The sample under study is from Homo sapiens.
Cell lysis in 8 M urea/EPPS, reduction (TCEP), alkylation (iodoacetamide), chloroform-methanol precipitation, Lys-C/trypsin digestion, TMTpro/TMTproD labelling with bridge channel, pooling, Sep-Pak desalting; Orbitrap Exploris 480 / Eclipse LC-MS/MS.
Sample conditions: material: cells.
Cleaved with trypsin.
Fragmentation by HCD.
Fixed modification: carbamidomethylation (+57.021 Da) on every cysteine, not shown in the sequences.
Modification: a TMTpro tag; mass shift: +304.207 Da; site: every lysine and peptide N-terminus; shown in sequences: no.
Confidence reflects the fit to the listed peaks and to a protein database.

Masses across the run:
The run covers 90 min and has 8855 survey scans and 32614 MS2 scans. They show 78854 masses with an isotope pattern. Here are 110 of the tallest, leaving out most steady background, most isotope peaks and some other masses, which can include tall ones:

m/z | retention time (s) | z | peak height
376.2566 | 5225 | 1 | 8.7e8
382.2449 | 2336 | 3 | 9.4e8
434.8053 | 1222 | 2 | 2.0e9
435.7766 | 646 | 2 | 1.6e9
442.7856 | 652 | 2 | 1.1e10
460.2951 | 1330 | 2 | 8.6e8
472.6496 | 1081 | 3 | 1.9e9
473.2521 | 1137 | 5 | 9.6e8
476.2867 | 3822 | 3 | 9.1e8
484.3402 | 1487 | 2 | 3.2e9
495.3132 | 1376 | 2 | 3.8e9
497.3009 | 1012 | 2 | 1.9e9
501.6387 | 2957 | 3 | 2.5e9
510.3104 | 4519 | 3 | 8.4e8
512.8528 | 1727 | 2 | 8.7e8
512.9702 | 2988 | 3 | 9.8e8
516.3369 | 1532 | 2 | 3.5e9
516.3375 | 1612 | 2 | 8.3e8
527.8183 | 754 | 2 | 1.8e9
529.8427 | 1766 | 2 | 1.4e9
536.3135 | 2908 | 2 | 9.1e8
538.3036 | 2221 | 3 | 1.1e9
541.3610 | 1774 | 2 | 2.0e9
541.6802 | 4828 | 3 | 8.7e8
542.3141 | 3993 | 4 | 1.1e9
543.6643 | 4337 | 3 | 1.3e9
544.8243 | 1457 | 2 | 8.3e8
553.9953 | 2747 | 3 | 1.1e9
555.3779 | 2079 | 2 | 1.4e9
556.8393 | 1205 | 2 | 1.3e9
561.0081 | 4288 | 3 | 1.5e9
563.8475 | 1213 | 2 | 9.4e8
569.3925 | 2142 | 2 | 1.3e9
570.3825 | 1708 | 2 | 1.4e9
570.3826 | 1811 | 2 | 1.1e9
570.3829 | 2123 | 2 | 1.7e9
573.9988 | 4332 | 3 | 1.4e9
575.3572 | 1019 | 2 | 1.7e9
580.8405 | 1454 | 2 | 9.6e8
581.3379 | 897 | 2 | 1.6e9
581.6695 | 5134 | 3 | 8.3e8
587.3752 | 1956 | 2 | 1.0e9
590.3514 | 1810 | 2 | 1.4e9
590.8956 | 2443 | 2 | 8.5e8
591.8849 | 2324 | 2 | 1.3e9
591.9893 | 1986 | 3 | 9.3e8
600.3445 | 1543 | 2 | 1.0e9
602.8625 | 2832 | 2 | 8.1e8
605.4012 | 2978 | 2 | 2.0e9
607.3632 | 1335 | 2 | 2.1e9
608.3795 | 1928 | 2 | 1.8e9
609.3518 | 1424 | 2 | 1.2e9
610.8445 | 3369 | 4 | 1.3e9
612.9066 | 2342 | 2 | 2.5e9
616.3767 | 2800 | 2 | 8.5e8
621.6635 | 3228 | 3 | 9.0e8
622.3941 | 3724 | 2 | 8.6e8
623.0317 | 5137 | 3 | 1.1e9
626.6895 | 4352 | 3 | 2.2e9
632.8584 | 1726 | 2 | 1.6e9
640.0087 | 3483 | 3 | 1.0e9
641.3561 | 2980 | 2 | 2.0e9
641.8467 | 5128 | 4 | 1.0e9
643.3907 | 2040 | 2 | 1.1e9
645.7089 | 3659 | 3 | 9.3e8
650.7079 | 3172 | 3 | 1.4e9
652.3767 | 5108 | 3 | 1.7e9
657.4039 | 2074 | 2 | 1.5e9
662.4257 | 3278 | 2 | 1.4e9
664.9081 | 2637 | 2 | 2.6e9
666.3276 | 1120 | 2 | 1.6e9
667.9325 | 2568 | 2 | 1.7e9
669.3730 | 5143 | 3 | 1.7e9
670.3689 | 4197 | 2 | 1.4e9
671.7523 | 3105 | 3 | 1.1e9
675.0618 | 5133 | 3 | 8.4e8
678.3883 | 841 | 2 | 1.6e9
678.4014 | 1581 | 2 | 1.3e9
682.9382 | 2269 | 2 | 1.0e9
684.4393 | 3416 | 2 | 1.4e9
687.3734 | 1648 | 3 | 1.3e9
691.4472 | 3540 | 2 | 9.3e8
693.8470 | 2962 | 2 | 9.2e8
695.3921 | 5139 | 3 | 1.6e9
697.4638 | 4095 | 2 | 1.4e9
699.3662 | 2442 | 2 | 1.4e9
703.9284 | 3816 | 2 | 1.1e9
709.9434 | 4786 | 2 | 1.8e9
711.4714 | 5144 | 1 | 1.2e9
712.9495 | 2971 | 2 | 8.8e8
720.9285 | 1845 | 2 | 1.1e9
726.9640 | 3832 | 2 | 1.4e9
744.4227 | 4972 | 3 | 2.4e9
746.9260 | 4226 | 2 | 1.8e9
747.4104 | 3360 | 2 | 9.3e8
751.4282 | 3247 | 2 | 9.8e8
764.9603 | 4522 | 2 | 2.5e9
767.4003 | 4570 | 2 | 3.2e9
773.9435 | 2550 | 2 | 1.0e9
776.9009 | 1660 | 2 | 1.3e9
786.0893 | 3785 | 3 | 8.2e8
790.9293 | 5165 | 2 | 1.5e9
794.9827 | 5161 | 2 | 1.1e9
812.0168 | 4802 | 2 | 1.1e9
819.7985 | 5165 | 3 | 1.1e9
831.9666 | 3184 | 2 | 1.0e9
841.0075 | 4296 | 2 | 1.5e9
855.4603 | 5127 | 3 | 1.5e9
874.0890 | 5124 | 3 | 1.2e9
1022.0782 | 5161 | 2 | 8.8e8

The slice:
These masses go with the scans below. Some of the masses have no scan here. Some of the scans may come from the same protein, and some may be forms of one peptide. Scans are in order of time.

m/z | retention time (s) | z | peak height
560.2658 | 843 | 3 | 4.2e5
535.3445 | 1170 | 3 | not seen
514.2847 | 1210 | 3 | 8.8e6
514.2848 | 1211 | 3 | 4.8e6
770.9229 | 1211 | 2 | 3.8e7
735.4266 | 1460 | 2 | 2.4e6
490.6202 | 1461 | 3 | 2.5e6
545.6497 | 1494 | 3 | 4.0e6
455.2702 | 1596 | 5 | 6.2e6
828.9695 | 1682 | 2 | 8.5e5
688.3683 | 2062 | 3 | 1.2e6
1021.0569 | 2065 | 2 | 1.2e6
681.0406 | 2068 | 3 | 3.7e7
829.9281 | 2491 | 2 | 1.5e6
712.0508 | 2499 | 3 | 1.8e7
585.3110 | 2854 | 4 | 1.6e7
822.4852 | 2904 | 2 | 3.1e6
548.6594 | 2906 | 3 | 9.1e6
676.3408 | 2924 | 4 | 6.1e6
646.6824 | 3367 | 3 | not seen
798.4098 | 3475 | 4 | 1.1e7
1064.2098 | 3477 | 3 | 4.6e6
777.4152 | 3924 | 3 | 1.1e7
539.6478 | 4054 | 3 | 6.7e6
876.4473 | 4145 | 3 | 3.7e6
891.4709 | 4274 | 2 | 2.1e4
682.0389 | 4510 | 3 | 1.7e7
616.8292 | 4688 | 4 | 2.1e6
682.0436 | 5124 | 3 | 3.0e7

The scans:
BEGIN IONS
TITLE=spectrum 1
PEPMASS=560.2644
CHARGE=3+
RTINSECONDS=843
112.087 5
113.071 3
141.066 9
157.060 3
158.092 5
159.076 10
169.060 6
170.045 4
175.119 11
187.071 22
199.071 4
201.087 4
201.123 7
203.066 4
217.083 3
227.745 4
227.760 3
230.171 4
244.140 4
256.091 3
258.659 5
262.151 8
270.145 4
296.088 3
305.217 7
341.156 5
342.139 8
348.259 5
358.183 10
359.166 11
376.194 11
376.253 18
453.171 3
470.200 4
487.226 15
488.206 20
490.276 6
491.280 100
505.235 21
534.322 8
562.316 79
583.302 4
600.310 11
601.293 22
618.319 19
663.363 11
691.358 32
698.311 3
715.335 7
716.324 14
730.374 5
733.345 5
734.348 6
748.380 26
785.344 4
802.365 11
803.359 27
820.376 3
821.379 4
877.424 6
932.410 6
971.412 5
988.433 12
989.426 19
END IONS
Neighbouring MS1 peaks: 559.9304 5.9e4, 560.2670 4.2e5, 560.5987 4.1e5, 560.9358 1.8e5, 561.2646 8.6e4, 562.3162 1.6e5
Annotation:
175.119	y1
262.151	y2
376.194	y3
505.235	y4
618.319	y5
715.335	y6
802.365	y7
988.433	y9
376.253	b1
491.280	b2
562.316	b3
691.358	b4
748.380	b5
877.424	b6
158.092	y1-17
244.140	y2-18
358.183	y3-18
359.166	y3-17
487.226	y4-18
488.206	y4-17
600.310	y5-18
601.293	y5-17
698.311	y6-17
785.344	y7-17
971.412	y9-17
730.374	b5-18
348.259	a1
534.322	a3
663.363	a4
159.076	int(DA-28)
187.071	int(DA)
199.071	int(ES-18)
201.087	int(AE)
217.083	int(ES)
112.087	immonium R-17
305.217	intact tag
Best match: ADAEGESD(-h2o)LENSR (55%); ADAEGES(-h2o)DLENSR (30%); other (15%)
The peaks do not settle the modification site.

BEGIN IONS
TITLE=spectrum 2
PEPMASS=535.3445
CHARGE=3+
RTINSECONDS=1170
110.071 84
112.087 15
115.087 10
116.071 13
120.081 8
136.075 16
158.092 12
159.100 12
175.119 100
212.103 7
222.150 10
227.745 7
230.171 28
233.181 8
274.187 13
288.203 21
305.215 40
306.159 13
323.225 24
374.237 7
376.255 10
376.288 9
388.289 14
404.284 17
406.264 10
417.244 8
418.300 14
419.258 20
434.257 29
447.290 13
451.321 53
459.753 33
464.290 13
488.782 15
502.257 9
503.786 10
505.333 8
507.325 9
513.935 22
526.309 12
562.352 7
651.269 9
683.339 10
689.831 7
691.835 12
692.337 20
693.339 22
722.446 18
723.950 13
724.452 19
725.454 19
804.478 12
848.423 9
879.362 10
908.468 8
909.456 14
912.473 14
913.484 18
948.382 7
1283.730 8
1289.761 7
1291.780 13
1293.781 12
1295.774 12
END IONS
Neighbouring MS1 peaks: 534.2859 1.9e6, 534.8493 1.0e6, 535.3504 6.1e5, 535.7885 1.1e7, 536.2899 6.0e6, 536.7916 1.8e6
Annotation: no ion series assigned
Best match: not identified

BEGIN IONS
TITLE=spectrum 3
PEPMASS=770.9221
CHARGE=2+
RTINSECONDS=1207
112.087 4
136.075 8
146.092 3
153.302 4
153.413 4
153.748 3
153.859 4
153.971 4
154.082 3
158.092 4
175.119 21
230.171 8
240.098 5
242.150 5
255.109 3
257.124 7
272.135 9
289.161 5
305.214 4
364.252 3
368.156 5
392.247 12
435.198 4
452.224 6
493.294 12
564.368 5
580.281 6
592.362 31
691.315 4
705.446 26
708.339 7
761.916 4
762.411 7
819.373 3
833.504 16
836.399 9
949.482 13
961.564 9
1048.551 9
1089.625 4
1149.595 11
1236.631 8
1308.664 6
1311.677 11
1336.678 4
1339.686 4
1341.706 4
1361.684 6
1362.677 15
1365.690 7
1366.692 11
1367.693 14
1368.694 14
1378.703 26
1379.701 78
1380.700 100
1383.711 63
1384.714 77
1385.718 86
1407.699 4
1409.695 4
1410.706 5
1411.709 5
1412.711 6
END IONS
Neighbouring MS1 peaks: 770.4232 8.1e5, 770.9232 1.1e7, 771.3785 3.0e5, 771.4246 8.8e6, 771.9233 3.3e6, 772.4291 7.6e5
Annotation:
175.119	y1
289.161	y2
452.224	y3
580.281	y4
708.339	y5
836.399	y6
949.482	y7
1048.551	y8
1149.595	y9
392.247	b1
493.294	b2
592.362	b3
705.446	b4
833.504	b5
961.564	b6
1089.625	b7
158.092	y1-17
272.135	y2-17
435.198	y3-17
691.315	y5-17
819.373	y6-17
364.252	a1
564.368	a3
761.916	prec-18^2+
762.411	prec-17^2+
112.087	immonium R-17
136.075	immonium Y
305.214	intact tag
Best match: STVLQQQYNR (99%)

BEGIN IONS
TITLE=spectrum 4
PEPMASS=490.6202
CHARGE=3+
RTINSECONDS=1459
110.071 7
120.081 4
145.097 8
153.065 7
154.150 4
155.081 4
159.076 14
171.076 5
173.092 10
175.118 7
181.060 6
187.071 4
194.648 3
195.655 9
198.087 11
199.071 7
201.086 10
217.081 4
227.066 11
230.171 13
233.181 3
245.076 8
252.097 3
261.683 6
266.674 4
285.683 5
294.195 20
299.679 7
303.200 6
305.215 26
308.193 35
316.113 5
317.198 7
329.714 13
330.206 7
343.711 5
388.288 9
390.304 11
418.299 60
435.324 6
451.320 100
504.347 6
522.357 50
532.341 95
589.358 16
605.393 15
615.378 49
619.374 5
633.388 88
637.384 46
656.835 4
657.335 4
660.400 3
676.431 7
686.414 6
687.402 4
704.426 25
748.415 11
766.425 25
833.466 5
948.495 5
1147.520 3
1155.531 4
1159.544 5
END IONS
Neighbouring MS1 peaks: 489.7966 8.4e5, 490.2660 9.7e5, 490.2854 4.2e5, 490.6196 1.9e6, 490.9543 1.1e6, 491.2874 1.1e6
Annotation:
451.320	y1
522.357	y2
261.683	y2^2+
637.384	y3
766.425	y4
418.299	b1
532.341	b2
633.388	b3
704.426	b4
833.466	b5
948.495	b6
619.374	y3-18
748.415	y4-18
615.378	b3-18
686.414	b4-18
687.402	b4-17
390.304	a1
504.347	a2
605.393	a3
676.431	a4
145.097	int(TA-28)
155.081	int(TA-18)
159.076	int(DA-28)
173.092	int(TA)
187.071	int(DA)
201.086	int(AE)
217.081	int(ED-28)
227.066	int(ED-18)
245.076	int(ED)
316.113	int(AED)
305.215	intact tag
Best match: LNTAEDAK (99%)

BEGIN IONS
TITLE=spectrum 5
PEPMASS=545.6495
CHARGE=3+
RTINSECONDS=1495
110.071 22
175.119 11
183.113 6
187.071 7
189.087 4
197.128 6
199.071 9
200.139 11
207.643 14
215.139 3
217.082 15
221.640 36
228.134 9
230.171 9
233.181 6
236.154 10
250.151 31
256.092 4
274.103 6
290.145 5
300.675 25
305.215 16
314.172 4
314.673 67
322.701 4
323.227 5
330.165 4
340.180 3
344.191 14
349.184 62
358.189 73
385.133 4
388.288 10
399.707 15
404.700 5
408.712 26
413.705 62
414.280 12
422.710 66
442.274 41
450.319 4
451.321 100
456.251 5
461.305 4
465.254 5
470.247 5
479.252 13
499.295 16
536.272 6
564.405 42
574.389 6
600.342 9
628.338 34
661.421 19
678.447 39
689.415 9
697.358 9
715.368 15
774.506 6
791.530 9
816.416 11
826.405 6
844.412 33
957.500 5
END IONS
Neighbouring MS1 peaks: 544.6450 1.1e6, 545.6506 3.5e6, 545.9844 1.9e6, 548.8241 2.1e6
Annotation:
451.321	y1
564.405	y2
678.447	y3
791.530	y4
442.274	b1
221.640	b1^2+
499.295	b2
250.151	b2^2+
628.338	b3
314.673	b3^2+
715.368	b4
358.189	b4^2+
844.412	b5
422.710	b5^2+
957.500	b6
479.252	b6^2+
536.272	b7^2+
661.421	y3-17
774.506	y4-17
697.358	b4-18
349.184	b4-18^2+
826.405	b5-18
413.705	b5-18^2+
470.247	b6-18^2+
414.280	a1
600.342	a3
816.416	a5
187.071	int(GE)
189.087	int(ES-28)
199.071	int(ES-18)
200.139	int(LN-28)
217.082	int(ES)
228.134	int(LN)
256.092	int(GES-18)
274.103	int(GES)
330.165	int(SEL)
110.071	immonium H
305.215	intact tag
Best match: HGESELNLK (99%)

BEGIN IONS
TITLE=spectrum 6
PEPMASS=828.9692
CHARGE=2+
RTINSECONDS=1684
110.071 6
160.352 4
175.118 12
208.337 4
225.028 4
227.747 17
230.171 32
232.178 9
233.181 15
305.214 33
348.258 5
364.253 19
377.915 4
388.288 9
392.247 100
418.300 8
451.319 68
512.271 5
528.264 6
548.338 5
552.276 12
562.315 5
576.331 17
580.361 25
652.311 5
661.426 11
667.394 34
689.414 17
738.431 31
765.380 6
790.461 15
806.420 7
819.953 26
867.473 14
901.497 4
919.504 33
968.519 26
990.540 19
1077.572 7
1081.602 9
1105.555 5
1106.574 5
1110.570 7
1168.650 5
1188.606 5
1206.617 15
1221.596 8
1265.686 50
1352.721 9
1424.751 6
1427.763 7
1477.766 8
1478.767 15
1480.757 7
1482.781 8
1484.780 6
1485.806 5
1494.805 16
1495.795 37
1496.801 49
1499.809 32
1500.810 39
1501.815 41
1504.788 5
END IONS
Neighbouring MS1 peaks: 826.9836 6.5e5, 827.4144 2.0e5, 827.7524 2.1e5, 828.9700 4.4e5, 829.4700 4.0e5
Annotation:
451.319	y1
580.361	y2
667.394	y3
738.431	y4
867.473	y5
968.519	y6
1081.602	y7
1265.686	y9
392.247	b1
576.331	b3
689.414	b4
790.461	b5
919.504	b6
990.540	b7
1077.572	b8
1206.617	b9
901.497	b6-18
1188.606	b9-18
364.253	a1
548.338	a3
528.264	int(PSLTE)
305.214	intact tag
Best match: SPSLTEASEK (99%)

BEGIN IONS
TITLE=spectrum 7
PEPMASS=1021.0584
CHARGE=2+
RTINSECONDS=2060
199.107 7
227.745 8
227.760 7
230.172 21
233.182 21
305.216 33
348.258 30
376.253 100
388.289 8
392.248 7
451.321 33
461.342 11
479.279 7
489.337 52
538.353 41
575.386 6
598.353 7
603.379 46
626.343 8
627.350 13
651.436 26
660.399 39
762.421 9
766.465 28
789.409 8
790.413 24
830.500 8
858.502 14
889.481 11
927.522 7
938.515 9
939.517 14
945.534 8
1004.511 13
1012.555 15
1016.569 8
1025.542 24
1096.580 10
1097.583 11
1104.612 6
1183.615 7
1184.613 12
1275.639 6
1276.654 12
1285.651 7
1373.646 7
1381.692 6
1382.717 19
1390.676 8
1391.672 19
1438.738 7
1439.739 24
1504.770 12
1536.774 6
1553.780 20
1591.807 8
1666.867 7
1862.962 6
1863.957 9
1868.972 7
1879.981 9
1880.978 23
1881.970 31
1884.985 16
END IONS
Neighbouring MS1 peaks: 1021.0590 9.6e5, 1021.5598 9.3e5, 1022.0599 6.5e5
Annotation:
451.321	y1
538.353	y2
651.436	y3
766.465	y4
938.515	y6
1025.542	y7
1096.580	y8
1183.615	y9
1438.738	y12
376.253	b1
489.337	b2
603.379	b3
660.399	b4
858.502	b6
945.534	b7
1016.569	b8
1275.639	b11
1390.676	b12
927.522	b7-18
1373.646	b12-17
348.258	a1
461.342	a2
575.386	a3
1012.555	prec-17^2+
199.107	int(PT)
305.216	intact tag
1097.583	y8 13C
Best match: AINGPTSASGDDISK (99%)

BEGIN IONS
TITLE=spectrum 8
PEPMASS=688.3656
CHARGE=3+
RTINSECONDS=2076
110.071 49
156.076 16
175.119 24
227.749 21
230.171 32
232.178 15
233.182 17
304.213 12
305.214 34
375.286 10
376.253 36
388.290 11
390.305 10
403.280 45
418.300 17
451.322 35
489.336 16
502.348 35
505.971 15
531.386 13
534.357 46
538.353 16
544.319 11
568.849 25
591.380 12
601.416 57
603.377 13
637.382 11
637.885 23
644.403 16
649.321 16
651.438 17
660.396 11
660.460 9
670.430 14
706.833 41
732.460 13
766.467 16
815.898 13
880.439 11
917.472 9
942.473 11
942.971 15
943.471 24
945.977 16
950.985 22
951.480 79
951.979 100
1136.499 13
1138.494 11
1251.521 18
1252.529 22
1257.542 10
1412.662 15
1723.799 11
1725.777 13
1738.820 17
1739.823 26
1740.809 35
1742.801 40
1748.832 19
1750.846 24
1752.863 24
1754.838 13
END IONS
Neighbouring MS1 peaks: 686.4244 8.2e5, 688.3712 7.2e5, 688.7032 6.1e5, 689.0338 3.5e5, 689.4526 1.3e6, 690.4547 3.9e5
Annotation:
451.322	y1
538.353	y2
651.438	y3
766.467	y4
376.253	b1
489.336	b2
603.377	b3
660.396	b4
1412.662	b12
943.471	y6-17
305.214	intact tag
Best match: AINGPTSASGDDISK with a sodium ion in place of a proton (+21.982 Da) (unlocalised) (40%); other (60%)

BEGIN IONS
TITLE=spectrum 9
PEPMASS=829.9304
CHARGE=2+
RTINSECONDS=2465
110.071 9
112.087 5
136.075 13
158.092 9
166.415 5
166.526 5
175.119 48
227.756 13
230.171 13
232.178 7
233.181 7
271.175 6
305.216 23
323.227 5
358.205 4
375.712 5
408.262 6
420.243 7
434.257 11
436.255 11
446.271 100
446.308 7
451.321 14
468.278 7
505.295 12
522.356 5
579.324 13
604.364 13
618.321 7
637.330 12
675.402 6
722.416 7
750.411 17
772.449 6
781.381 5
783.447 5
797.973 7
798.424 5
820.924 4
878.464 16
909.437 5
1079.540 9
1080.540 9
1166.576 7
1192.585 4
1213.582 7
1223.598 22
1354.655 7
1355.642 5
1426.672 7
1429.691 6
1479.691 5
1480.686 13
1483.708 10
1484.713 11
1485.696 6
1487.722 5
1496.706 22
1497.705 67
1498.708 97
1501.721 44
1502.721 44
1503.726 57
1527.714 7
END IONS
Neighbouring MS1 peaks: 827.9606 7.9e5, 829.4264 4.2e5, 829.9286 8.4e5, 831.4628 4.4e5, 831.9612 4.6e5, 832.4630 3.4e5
Annotation:
175.119	y1
446.271	y4
618.321	y6
781.381	y7
909.437	y8
1079.540	y10
1166.576	y11
1223.598	y12
436.255	b1
637.330	b4
750.411	b5
878.464	b6
1213.582	b9
158.092	y1-17
271.175	y2-17
358.205	y3-17
1080.540	b8-18
408.262	a1
722.416	a5
820.924	prec-18^2+
112.087	immonium R-17
136.075	immonium Y
305.216	intact tag
Best match: MGSGIQYGDASLR (99%)

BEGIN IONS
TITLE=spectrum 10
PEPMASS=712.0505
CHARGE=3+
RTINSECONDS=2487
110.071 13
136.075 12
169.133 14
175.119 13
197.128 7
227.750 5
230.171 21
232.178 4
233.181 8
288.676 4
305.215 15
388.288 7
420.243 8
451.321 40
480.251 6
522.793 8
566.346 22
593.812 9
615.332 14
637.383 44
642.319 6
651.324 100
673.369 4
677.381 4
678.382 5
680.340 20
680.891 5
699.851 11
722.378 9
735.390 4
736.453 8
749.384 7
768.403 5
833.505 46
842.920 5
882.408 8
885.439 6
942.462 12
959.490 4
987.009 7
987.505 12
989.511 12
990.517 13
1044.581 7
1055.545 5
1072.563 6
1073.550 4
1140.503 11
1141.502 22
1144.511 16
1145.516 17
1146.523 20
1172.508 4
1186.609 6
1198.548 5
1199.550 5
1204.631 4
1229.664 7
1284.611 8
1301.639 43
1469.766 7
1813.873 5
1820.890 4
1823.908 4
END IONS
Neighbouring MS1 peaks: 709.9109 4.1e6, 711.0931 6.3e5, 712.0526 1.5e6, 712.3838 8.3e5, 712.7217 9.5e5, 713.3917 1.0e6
Annotation:
451.321	y1
566.346	y2
637.383	y3
736.453	y4
833.505	y5
420.243	b1
288.676	b2^2+
959.490	b5
480.251	b5^2+
1072.563	b6
1186.609	b7
593.812	b7^2+
1301.639	b8
651.324	b8^2+
699.851	b9^2+
749.384	b10^2+
522.793	y7-18^2+
722.378	b3-17
885.439	b4-17
942.462	b5-17
1055.545	b6-17
1284.611	b8-17
642.319	b8-18^2+
1044.581	a6
169.133	int(PV-28)
197.128	int(PV)
136.075	immonium Y
305.215	intact tag
Best match: DRYYGINDPVADK (99%)

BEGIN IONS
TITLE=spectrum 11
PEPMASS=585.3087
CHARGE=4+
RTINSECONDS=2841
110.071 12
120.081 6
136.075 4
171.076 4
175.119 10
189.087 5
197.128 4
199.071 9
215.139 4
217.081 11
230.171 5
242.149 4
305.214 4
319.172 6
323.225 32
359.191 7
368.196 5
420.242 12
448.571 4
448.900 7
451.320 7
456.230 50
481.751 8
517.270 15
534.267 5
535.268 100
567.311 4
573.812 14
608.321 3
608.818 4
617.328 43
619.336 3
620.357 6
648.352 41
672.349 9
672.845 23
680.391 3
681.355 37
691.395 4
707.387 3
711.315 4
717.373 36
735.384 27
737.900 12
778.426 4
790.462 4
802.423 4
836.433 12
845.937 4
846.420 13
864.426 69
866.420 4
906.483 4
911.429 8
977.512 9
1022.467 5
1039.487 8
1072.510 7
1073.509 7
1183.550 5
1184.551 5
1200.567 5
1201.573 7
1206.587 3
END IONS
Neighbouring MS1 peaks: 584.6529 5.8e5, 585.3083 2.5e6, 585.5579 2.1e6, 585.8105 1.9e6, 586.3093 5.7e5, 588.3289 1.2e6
Annotation: no ion series assigned
Best match: no confident match

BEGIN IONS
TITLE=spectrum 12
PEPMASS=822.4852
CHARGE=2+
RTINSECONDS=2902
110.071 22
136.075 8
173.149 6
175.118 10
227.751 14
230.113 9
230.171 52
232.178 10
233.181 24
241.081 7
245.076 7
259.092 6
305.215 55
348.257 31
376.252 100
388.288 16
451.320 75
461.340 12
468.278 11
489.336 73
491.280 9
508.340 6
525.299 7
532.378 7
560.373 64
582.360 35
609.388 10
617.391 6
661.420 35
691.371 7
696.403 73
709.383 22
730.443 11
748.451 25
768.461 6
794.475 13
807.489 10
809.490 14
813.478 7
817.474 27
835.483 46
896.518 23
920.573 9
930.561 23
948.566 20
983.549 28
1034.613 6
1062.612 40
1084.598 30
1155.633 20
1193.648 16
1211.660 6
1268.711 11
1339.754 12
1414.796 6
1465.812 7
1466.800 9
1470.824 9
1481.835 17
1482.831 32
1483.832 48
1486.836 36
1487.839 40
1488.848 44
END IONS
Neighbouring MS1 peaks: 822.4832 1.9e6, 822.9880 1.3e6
Annotation:
451.320	y1
582.360	y2
696.403	y3
809.490	y4
896.518	y5
983.549	y6
1084.598	y7
1155.633	y8
1268.711	y9
376.252	b1
489.336	b2
560.373	b3
661.420	b4
748.451	b5
835.483	b6
948.566	b7
1062.612	b8
1193.648	b9
730.443	b5-18
817.474	b6-18
930.561	b7-18
348.257	a1
461.340	a2
532.378	a3
807.489	a6
920.573	a7
1034.613	a8
813.478	prec-18^2+
305.215	intact tag
Best match: ALATSSINMK (99%)

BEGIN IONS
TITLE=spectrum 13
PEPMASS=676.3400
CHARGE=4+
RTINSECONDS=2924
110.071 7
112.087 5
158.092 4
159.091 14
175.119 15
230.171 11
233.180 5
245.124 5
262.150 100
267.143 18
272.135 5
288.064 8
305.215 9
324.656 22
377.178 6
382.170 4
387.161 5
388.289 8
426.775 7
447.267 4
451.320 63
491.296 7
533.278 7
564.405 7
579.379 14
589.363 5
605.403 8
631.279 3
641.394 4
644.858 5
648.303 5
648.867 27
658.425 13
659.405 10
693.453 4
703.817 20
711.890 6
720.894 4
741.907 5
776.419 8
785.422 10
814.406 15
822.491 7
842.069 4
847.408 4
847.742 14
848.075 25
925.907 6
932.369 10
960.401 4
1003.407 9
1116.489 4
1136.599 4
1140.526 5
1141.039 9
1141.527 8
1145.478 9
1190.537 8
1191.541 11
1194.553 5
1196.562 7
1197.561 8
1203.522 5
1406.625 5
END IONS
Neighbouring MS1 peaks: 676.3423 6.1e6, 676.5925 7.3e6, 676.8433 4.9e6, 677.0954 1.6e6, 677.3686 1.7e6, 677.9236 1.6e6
Annotation:
175.119	y1
262.150	y2
377.178	y3
533.278	y4
267.143	y4^2+
648.303	y5
324.656	y5^2+
382.170	y6^2+
1406.625	y12
703.817	y12^2+
925.907	y16^2+
426.775	b2^2+
491.296	b3^2+
648.867	b6^2+
741.907	b7^2+
785.422	b8^2+
814.406	b16^3+
158.092	y1-17
245.124	y2-17
631.279	y5-17
932.369	y8-17
1003.407	y9-17
1116.489	y10-17
1203.522	y11-17
776.419	b8-18^2+
272.135	int(DR)
387.161	int(DDR)
112.087	immonium R-17
159.091	immonium W
305.215	intact tag
Best match: KDELSDWSLAGEDDRDSR (99%)

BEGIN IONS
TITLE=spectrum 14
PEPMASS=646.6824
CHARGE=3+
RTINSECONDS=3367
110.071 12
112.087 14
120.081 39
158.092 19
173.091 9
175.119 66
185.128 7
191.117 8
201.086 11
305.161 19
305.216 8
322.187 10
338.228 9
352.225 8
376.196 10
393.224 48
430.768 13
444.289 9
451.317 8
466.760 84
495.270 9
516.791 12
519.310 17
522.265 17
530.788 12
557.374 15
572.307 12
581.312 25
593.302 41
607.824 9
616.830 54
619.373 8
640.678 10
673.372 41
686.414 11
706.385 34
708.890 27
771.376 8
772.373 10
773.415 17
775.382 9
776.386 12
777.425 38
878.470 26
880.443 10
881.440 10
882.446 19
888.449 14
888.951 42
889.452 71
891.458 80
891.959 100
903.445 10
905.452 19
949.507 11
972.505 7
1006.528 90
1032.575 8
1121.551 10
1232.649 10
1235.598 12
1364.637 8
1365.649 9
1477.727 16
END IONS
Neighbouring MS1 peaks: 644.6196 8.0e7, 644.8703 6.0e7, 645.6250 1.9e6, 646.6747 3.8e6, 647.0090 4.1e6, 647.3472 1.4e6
Annotation:
175.119	y1
322.187	y2
393.224	y3
522.265	y4
593.302	y5
706.385	y6
777.425	y7
878.470	y8
949.507	y9
1006.528	y10
1121.551	y11
1235.598	y12
1364.637	y13
1477.727	y14
352.225	b3^2+
466.760	b5^2+
495.270	b6^2+
530.788	b7^2+
581.312	b8^2+
1232.649	b9
616.830	b9^2+
673.372	b10^2+
708.890	b11^2+
773.415	b12^2+
158.092	y1-17
305.161	y2-17
376.196	y3-17
557.374	b2-17
686.414	b3-17
972.505	b6-17
572.307	b8-18^2+
607.824	b9-18^2+
640.678	prec-18^3+
173.091	int(AT)
185.128	int(AL)
201.086	int(AE)
112.087	immonium R-17
120.081	immonium F
305.216	intact tag
1365.649	y13 13C
Best match: RLENDGATALAEAFR (99%)

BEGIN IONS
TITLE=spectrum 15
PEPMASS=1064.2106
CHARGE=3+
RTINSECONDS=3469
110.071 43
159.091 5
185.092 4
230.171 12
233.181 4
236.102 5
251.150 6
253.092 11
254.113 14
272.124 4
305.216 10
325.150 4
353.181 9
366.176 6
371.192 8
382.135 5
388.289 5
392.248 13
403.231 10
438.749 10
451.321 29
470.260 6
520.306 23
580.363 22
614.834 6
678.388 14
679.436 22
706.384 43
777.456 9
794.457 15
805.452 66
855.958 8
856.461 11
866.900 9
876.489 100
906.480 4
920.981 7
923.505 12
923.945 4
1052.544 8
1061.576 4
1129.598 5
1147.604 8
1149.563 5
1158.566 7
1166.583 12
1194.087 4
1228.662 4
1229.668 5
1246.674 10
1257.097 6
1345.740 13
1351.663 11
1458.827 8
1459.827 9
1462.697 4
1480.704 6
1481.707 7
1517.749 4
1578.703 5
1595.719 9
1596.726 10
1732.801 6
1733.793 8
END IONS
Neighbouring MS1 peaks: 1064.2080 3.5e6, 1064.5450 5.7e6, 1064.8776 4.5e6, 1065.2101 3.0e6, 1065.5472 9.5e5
Annotation:
451.321	y1
580.363	y2
679.436	y3
794.457	y4
923.505	y5
1052.544	y6
1166.583	y7
1351.663	y9
1480.704	y10
1732.801	y12
866.900	y12^2+
392.248	b1
520.306	b2
706.384	b3
805.452	b4
876.489	b5
1147.604	b8
1246.674	b9
1345.740	b10
1458.827	b11
855.958	b13^2+
906.480	y5-17
1149.563	y7-17
1462.697	y10-18
1578.703	y11-17
1129.598	b8-18
1228.662	b9-18
678.388	a3
777.456	a4
185.092	int(PS)
251.150	int(LH)
253.092	int(HD)
254.113	int(PSS-18)
272.124	int(PSS)
366.176	int(LHD)
371.192	int(PSSV)
382.135	int(HDE)
470.260	int(PSSVV)
110.071	immonium H
159.091	immonium W
305.216	intact tag
856.461	b13^2+ 13C
1229.668	b9-18 13C
1459.827	b11 13C
1481.707	y10 13C
1733.793	y12 13C
Best match: SQWVAPSSVVLHDEGQNEEDVEK (99%)

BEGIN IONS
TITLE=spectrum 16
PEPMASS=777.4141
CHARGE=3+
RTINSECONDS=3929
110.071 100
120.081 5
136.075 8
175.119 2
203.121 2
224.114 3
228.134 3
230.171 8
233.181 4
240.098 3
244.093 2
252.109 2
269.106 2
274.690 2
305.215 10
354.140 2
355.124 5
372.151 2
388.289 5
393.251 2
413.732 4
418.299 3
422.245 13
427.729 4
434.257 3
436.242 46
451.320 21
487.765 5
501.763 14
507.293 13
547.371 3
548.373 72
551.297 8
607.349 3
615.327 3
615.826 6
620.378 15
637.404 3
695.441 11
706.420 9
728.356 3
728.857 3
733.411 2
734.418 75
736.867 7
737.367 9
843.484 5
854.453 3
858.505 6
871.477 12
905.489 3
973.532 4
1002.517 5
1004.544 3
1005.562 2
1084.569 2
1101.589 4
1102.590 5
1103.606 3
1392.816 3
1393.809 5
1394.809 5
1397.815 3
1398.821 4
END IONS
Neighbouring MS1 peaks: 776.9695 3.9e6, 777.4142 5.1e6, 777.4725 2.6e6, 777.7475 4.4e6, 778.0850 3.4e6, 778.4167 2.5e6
Annotation:
451.320	y1
548.373	y2
274.690	y2^2+
695.441	y3
858.505	y4
973.532	y5
507.293	b2
620.378	b3
734.418	b4
871.477	b5
436.242	b5^2+
1002.517	b6
501.763	b6^2+
1101.589	b7
551.297	b7^2+
615.327	b8^2+
736.867	b10^2+
854.453	b5-17
427.729	b5-17^2+
1084.569	b7-17
728.356	b10-17^2+
706.420	a4
843.484	a5
224.114	int(NH-28)
228.134	int(LN)
244.093	int(QD)
252.109	int(NH)
269.106	int(HM)
372.151	int(QQD)
110.071	immonium H
120.081	immonium F
136.075	immonium Y
305.215	intact tag
728.857	b10-17^2+ 13C
737.367	b10^2+ 13C
1102.590	b7 13C
Best match: MALNHMVQQDYFPK (99%)

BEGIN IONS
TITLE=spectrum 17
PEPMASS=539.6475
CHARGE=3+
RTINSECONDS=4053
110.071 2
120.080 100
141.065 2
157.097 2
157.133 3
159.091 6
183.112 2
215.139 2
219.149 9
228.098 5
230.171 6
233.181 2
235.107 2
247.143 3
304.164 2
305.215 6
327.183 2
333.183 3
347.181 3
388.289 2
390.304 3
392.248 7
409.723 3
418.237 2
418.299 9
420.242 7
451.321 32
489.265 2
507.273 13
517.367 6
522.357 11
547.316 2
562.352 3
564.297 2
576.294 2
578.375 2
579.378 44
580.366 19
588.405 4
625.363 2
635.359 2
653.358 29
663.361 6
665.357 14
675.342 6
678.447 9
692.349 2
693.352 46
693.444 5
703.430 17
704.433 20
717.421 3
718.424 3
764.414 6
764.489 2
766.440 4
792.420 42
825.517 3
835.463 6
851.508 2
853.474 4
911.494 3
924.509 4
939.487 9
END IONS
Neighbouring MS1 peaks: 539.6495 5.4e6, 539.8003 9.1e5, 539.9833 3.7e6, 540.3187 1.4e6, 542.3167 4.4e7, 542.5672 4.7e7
Annotation:
451.321	y1
522.357	y2
579.378	y3
678.447	y4
825.517	y5
420.242	b1
507.273	b2
693.352	b3
792.420	b4
939.487	b5
562.352	y3-17
547.316	y7-17^2+
489.265	b2-18
675.342	b3-18
392.248	a1
665.357	a3
911.494	a5
157.097	int(VG)
219.149	int(VF-28)
247.143	int(VF)
304.164	int(FVG)
120.080	immonium F
159.091	immonium W
305.215	intact tag
Best match: DSWVFVGAK (99%)
Likely interfering peptide: SFNLSALEK, 3+, precursor 539.66. Ions: y2 580.366, b3 653.358, y3 693.444, y4 764.489, b4 766.440, b5 853.474, b6 924.509

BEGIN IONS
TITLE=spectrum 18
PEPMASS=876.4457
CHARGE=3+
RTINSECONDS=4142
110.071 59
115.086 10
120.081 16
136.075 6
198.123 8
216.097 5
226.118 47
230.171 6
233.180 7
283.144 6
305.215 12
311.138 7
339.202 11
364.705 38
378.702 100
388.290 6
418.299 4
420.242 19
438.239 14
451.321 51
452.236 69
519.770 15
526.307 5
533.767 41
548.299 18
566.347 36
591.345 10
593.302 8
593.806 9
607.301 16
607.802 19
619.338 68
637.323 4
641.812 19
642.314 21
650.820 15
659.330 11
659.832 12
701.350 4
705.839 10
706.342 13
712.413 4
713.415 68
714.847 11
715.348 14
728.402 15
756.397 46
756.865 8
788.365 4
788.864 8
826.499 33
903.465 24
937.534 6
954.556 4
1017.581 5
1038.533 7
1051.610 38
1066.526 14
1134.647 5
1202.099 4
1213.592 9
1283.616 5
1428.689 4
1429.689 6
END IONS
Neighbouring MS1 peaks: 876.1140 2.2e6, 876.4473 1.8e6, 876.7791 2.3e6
Annotation:
451.321	y1
566.347	y2
713.415	y3
826.499	y4
954.556	y5
1051.610	y6
526.307	y6^2+
420.242	b1
548.299	b2
619.338	b3
756.397	b4
378.702	b4^2+
903.465	b5
452.236	b5^2+
1066.526	b6
533.767	b6^2+
1213.592	b7
607.301	b7^2+
650.820	b8^2+
1428.689	b9
714.847	b9^2+
788.365	b10^2+
937.534	y5-17
1134.647	y7-64
641.812	b8-18^2+
705.839	b9-18^2+
591.345	a3
728.402	a4
1038.533	a6
198.123	int(PQ-28)
216.097	int(SQ)
226.118	int(PQ)
283.144	int(FY-28)
311.138	int(FY)
339.202	int(PQI)
110.071	immonium H
120.081	immonium F
136.075	immonium Y
305.215	intact tag
607.802	b7^2+ 13C
642.314	b8-18^2+ 13C
706.342	b9-18^2+ 13C
715.348	b9^2+ 13C
788.864	b10^2+ 13C
1429.689	b9 13C
Best match: DQAHFYFSQM(ox)PQIFDK selected as M+1 (99%)

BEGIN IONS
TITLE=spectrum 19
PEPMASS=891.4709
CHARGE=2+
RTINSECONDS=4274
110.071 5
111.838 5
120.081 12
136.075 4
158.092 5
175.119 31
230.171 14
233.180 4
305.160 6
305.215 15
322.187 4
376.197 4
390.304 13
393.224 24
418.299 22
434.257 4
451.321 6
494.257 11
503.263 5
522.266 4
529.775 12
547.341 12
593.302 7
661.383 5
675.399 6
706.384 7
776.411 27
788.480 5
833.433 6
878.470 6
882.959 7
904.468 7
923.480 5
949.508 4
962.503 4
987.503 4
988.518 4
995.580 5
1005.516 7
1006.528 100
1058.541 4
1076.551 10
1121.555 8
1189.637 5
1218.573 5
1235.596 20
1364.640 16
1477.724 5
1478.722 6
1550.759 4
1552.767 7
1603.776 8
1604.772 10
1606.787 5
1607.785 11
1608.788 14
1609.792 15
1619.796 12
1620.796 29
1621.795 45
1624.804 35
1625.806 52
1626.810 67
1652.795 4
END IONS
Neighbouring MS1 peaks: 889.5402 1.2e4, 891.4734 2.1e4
Compared with scan 14, this peptide measures about 156.10 Da lighter. Recurring here: that scan's y5, y6, y8, y9, y10, y11, y12 and y13. Shifted by that mass: that scan's b9 to 1076.551 (b8 here).
Annotation:
175.119	y1
322.187	y2
393.224	y3
522.266	y4
593.302	y5
706.384	y6
878.470	y8
949.508	y9
1006.528	y10
1121.555	y11
1235.596	y12
1364.640	y13
418.299	b1
547.341	b2
661.383	b3
776.411	b4
833.433	b5
904.468	b6
1005.516	b7
1076.551	b8
1189.637	b9
158.092	y1-17
305.160	y2-17
376.197	y3-17
988.518	y10-18
1218.573	y12-17
987.503	b7-18
1058.541	b8-18
390.304	a1
882.959	prec-17^2+
120.081	immonium F
305.215	intact tag
Best match: LENDGATALAEAFR (99%)

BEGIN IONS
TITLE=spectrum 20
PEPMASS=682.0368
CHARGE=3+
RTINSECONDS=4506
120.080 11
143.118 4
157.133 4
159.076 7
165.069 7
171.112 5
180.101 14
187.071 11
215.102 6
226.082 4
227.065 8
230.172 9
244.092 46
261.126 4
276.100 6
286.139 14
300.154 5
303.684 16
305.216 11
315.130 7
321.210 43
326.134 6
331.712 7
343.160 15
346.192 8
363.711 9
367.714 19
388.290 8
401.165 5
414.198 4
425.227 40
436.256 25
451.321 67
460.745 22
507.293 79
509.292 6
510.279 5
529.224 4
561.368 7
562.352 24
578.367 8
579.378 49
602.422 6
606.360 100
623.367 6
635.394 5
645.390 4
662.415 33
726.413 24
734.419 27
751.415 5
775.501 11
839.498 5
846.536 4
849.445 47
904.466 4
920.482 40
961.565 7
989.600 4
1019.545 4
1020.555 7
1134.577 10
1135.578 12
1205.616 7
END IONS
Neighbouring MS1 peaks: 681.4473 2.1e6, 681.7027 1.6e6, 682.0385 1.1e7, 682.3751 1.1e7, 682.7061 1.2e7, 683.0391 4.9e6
Annotation:
451.321	y1
579.378	y2
726.413	y3
363.711	y3^2+
839.498	y4
436.256	b1
507.293	b2
606.360	b3
734.419	b4
849.445	b5
920.482	b6
1019.545	b7
1134.577	b8
1205.616	b9
561.368	y2-18
562.352	y2-17
662.415	y3-64
331.712	y3-64^2+
775.501	y4-64
846.536	y5-64
961.565	y6-64
578.367	a3
143.118	int(AV-28)
159.076	int(DA-28)
171.112	int(AV)
187.071	int(DA)
215.102	int(VD)
244.092	int(QD)
261.126	int(LM(ox))
276.100	int(M(ox)Q)
286.139	int(DAV)
300.154	int(DAL)
315.130	int(QDA)
343.160	int(VQD)
401.165	int(DAVD)
414.198	int(AVQD)
305.216	intact tag
1135.578	b8 13C
Best match: MAVQDAVDALM(ox)QK (99%)

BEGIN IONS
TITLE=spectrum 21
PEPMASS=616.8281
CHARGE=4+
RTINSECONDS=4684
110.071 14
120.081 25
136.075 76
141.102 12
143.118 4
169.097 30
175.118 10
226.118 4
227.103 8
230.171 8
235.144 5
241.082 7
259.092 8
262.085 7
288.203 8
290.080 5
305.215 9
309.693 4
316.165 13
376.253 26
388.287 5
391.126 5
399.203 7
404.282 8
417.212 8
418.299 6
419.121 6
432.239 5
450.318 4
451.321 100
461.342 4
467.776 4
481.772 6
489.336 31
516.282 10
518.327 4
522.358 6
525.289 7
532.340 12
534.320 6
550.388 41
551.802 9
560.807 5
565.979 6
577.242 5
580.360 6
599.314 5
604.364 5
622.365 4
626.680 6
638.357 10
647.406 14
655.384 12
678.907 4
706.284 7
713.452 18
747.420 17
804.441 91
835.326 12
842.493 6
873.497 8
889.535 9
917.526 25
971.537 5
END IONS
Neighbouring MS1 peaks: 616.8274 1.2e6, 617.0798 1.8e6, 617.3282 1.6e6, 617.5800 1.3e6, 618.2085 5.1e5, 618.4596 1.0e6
Annotation:
451.321	y1
550.388	y2
713.452	y3
842.493	y4
971.537	y5
376.253	b1
489.336	b2
747.420	b4
804.441	b5
917.526	b6
461.342	a2
889.535	a6
141.102	int(PA-28)
169.097	int(PA)
241.082	int(EE-18)
259.092	int(EE)
262.085	int(TC)
290.080	int(CE)
316.165	int(PAF)
391.126	int(TCE)
417.212	int(PAFT)
419.121	int(CEE)
577.242	int(PAFTC)
706.284	int(PAFTCE)
120.081	immonium F
136.075	immonium Y
305.215	intact tag
Best match: AIEEGIPAFTCEEYVK (99%)

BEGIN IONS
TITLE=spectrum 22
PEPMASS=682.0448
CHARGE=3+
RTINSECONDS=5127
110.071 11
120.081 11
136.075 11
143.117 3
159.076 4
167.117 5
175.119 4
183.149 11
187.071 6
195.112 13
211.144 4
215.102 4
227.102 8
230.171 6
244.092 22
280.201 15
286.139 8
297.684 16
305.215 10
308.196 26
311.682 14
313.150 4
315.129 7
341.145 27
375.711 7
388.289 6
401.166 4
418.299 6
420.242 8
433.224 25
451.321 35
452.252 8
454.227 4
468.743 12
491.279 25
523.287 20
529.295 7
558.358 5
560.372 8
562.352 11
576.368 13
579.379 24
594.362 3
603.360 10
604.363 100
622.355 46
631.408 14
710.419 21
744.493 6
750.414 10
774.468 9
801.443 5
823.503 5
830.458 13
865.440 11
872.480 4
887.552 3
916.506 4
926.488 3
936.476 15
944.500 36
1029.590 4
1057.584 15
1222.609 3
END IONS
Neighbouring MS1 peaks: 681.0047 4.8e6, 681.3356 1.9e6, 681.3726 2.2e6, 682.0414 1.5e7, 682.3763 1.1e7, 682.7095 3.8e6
Annotation:
451.321	y1
579.379	y2
710.419	y3
823.503	y4
452.252	b1
523.287	b2
622.355	b3
750.414	b4
865.440	b5
936.476	b6
562.352	y2-17
558.358	b3-64
801.443	b5-64
872.480	b6-64
594.362	a3
286.139	int(DAV)
315.129	int(QDA)
401.166	int(DAVD)
305.215	intact tag
Best match: M(ox)AVQDAVDALMQK (90%)

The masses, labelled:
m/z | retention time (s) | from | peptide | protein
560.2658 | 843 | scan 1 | ADAEGESD(-h2o)LENSR (site uncertain) | TLN1
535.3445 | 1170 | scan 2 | unlabelled | -
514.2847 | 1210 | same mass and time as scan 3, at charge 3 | STVLQQQYNR | TLN1
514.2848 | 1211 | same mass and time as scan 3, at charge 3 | STVLQQQYNR | TLN1
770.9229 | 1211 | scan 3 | STVLQQQYNR | TLN1
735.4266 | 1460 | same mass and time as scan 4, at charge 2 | LNTAEDAK | RANGAP1
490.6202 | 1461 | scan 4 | LNTAEDAK | RANGAP1
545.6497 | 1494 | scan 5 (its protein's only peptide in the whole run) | HGESELNLK | PFKFB4 (rests on one peptide)
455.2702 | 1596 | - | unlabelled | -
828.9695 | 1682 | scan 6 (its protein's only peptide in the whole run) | SPSLTEASEK | DCLRE1A (rests on one peptide)
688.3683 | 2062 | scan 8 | AINGPTSASGDDISK plus a sodium ion in place of a proton (+21.982 Da), site not determined (only a guess) | FXR1, if the peptide is right
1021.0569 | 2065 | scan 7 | AINGPTSASGDDISK | FXR1
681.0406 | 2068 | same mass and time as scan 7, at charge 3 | AINGPTSASGDDISK | FXR1
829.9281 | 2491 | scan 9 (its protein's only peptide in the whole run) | MGSGIQYGDASLR | RAB4B (rests on one peptide)
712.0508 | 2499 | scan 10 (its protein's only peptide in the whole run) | DRYYGINDPVADK | RBM22 (rests on one peptide)
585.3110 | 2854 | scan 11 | unlabelled | -
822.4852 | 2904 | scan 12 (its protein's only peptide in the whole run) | ALATSSINMK | EHBP1 (rests on one peptide)
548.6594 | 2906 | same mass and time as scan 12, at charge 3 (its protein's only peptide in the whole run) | ALATSSINMK | EHBP1 (rests on one peptide)
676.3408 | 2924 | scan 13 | KDELSDWSLAGEDDRDSR | FXR1
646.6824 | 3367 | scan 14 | RLENDGATALAEAFR | RANGAP1
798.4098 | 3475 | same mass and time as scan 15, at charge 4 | SQWVAPSSVVLHDEGQNEEDVEK | DIS3
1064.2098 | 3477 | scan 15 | SQWVAPSSVVLHDEGQNEEDVEK | DIS3
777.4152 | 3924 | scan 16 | MALNHMVQQDYFPK | RANGAP1
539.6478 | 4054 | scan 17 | DSWVFVGAK | FAM3A
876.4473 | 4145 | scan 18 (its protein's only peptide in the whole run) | DQAHFYFSQM(ox)PQIFDK selected as M+1 | TRIP10 (rests on one peptide)
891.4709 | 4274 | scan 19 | LENDGATALAEAFR | RANGAP1
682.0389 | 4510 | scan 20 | MAVQDAVDALM(ox)QK | RANGAP1
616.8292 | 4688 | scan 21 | AIEEGIPAFTCEEYVK | DIS3
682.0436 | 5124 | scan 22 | M(ox)AVQDAVDALMQK | RANGAP1

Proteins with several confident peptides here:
- Scans 1 and 3: 2 peptides of Talin-1 (TLN1, Q9Y490). These scans cover residues 429-438 and 842-854 of its 2541 residues.
- Scans 4, 14, 16, 19, 20 and 22: 5 peptides of Ran GTPase-activating protein 1 (RANGAP1, P46060). These scans cover residues 32-39, 191-205, 488-500 and 540-553 of its 587 residues.
- Scans 7 and 13: 2 peptides of RNA-binding protein FXR1 (FXR1, P51114). These scans cover residues 416-433 and 579-593 of its 621 residues. Scan 8 may belong here too.
- Scans 15 and 21: 2 peptides of Exosome complex exonuclease RRP44 (DIS3, Q9Y2L1). These scans cover residues 184-199 and 300-322 of its 958 residues.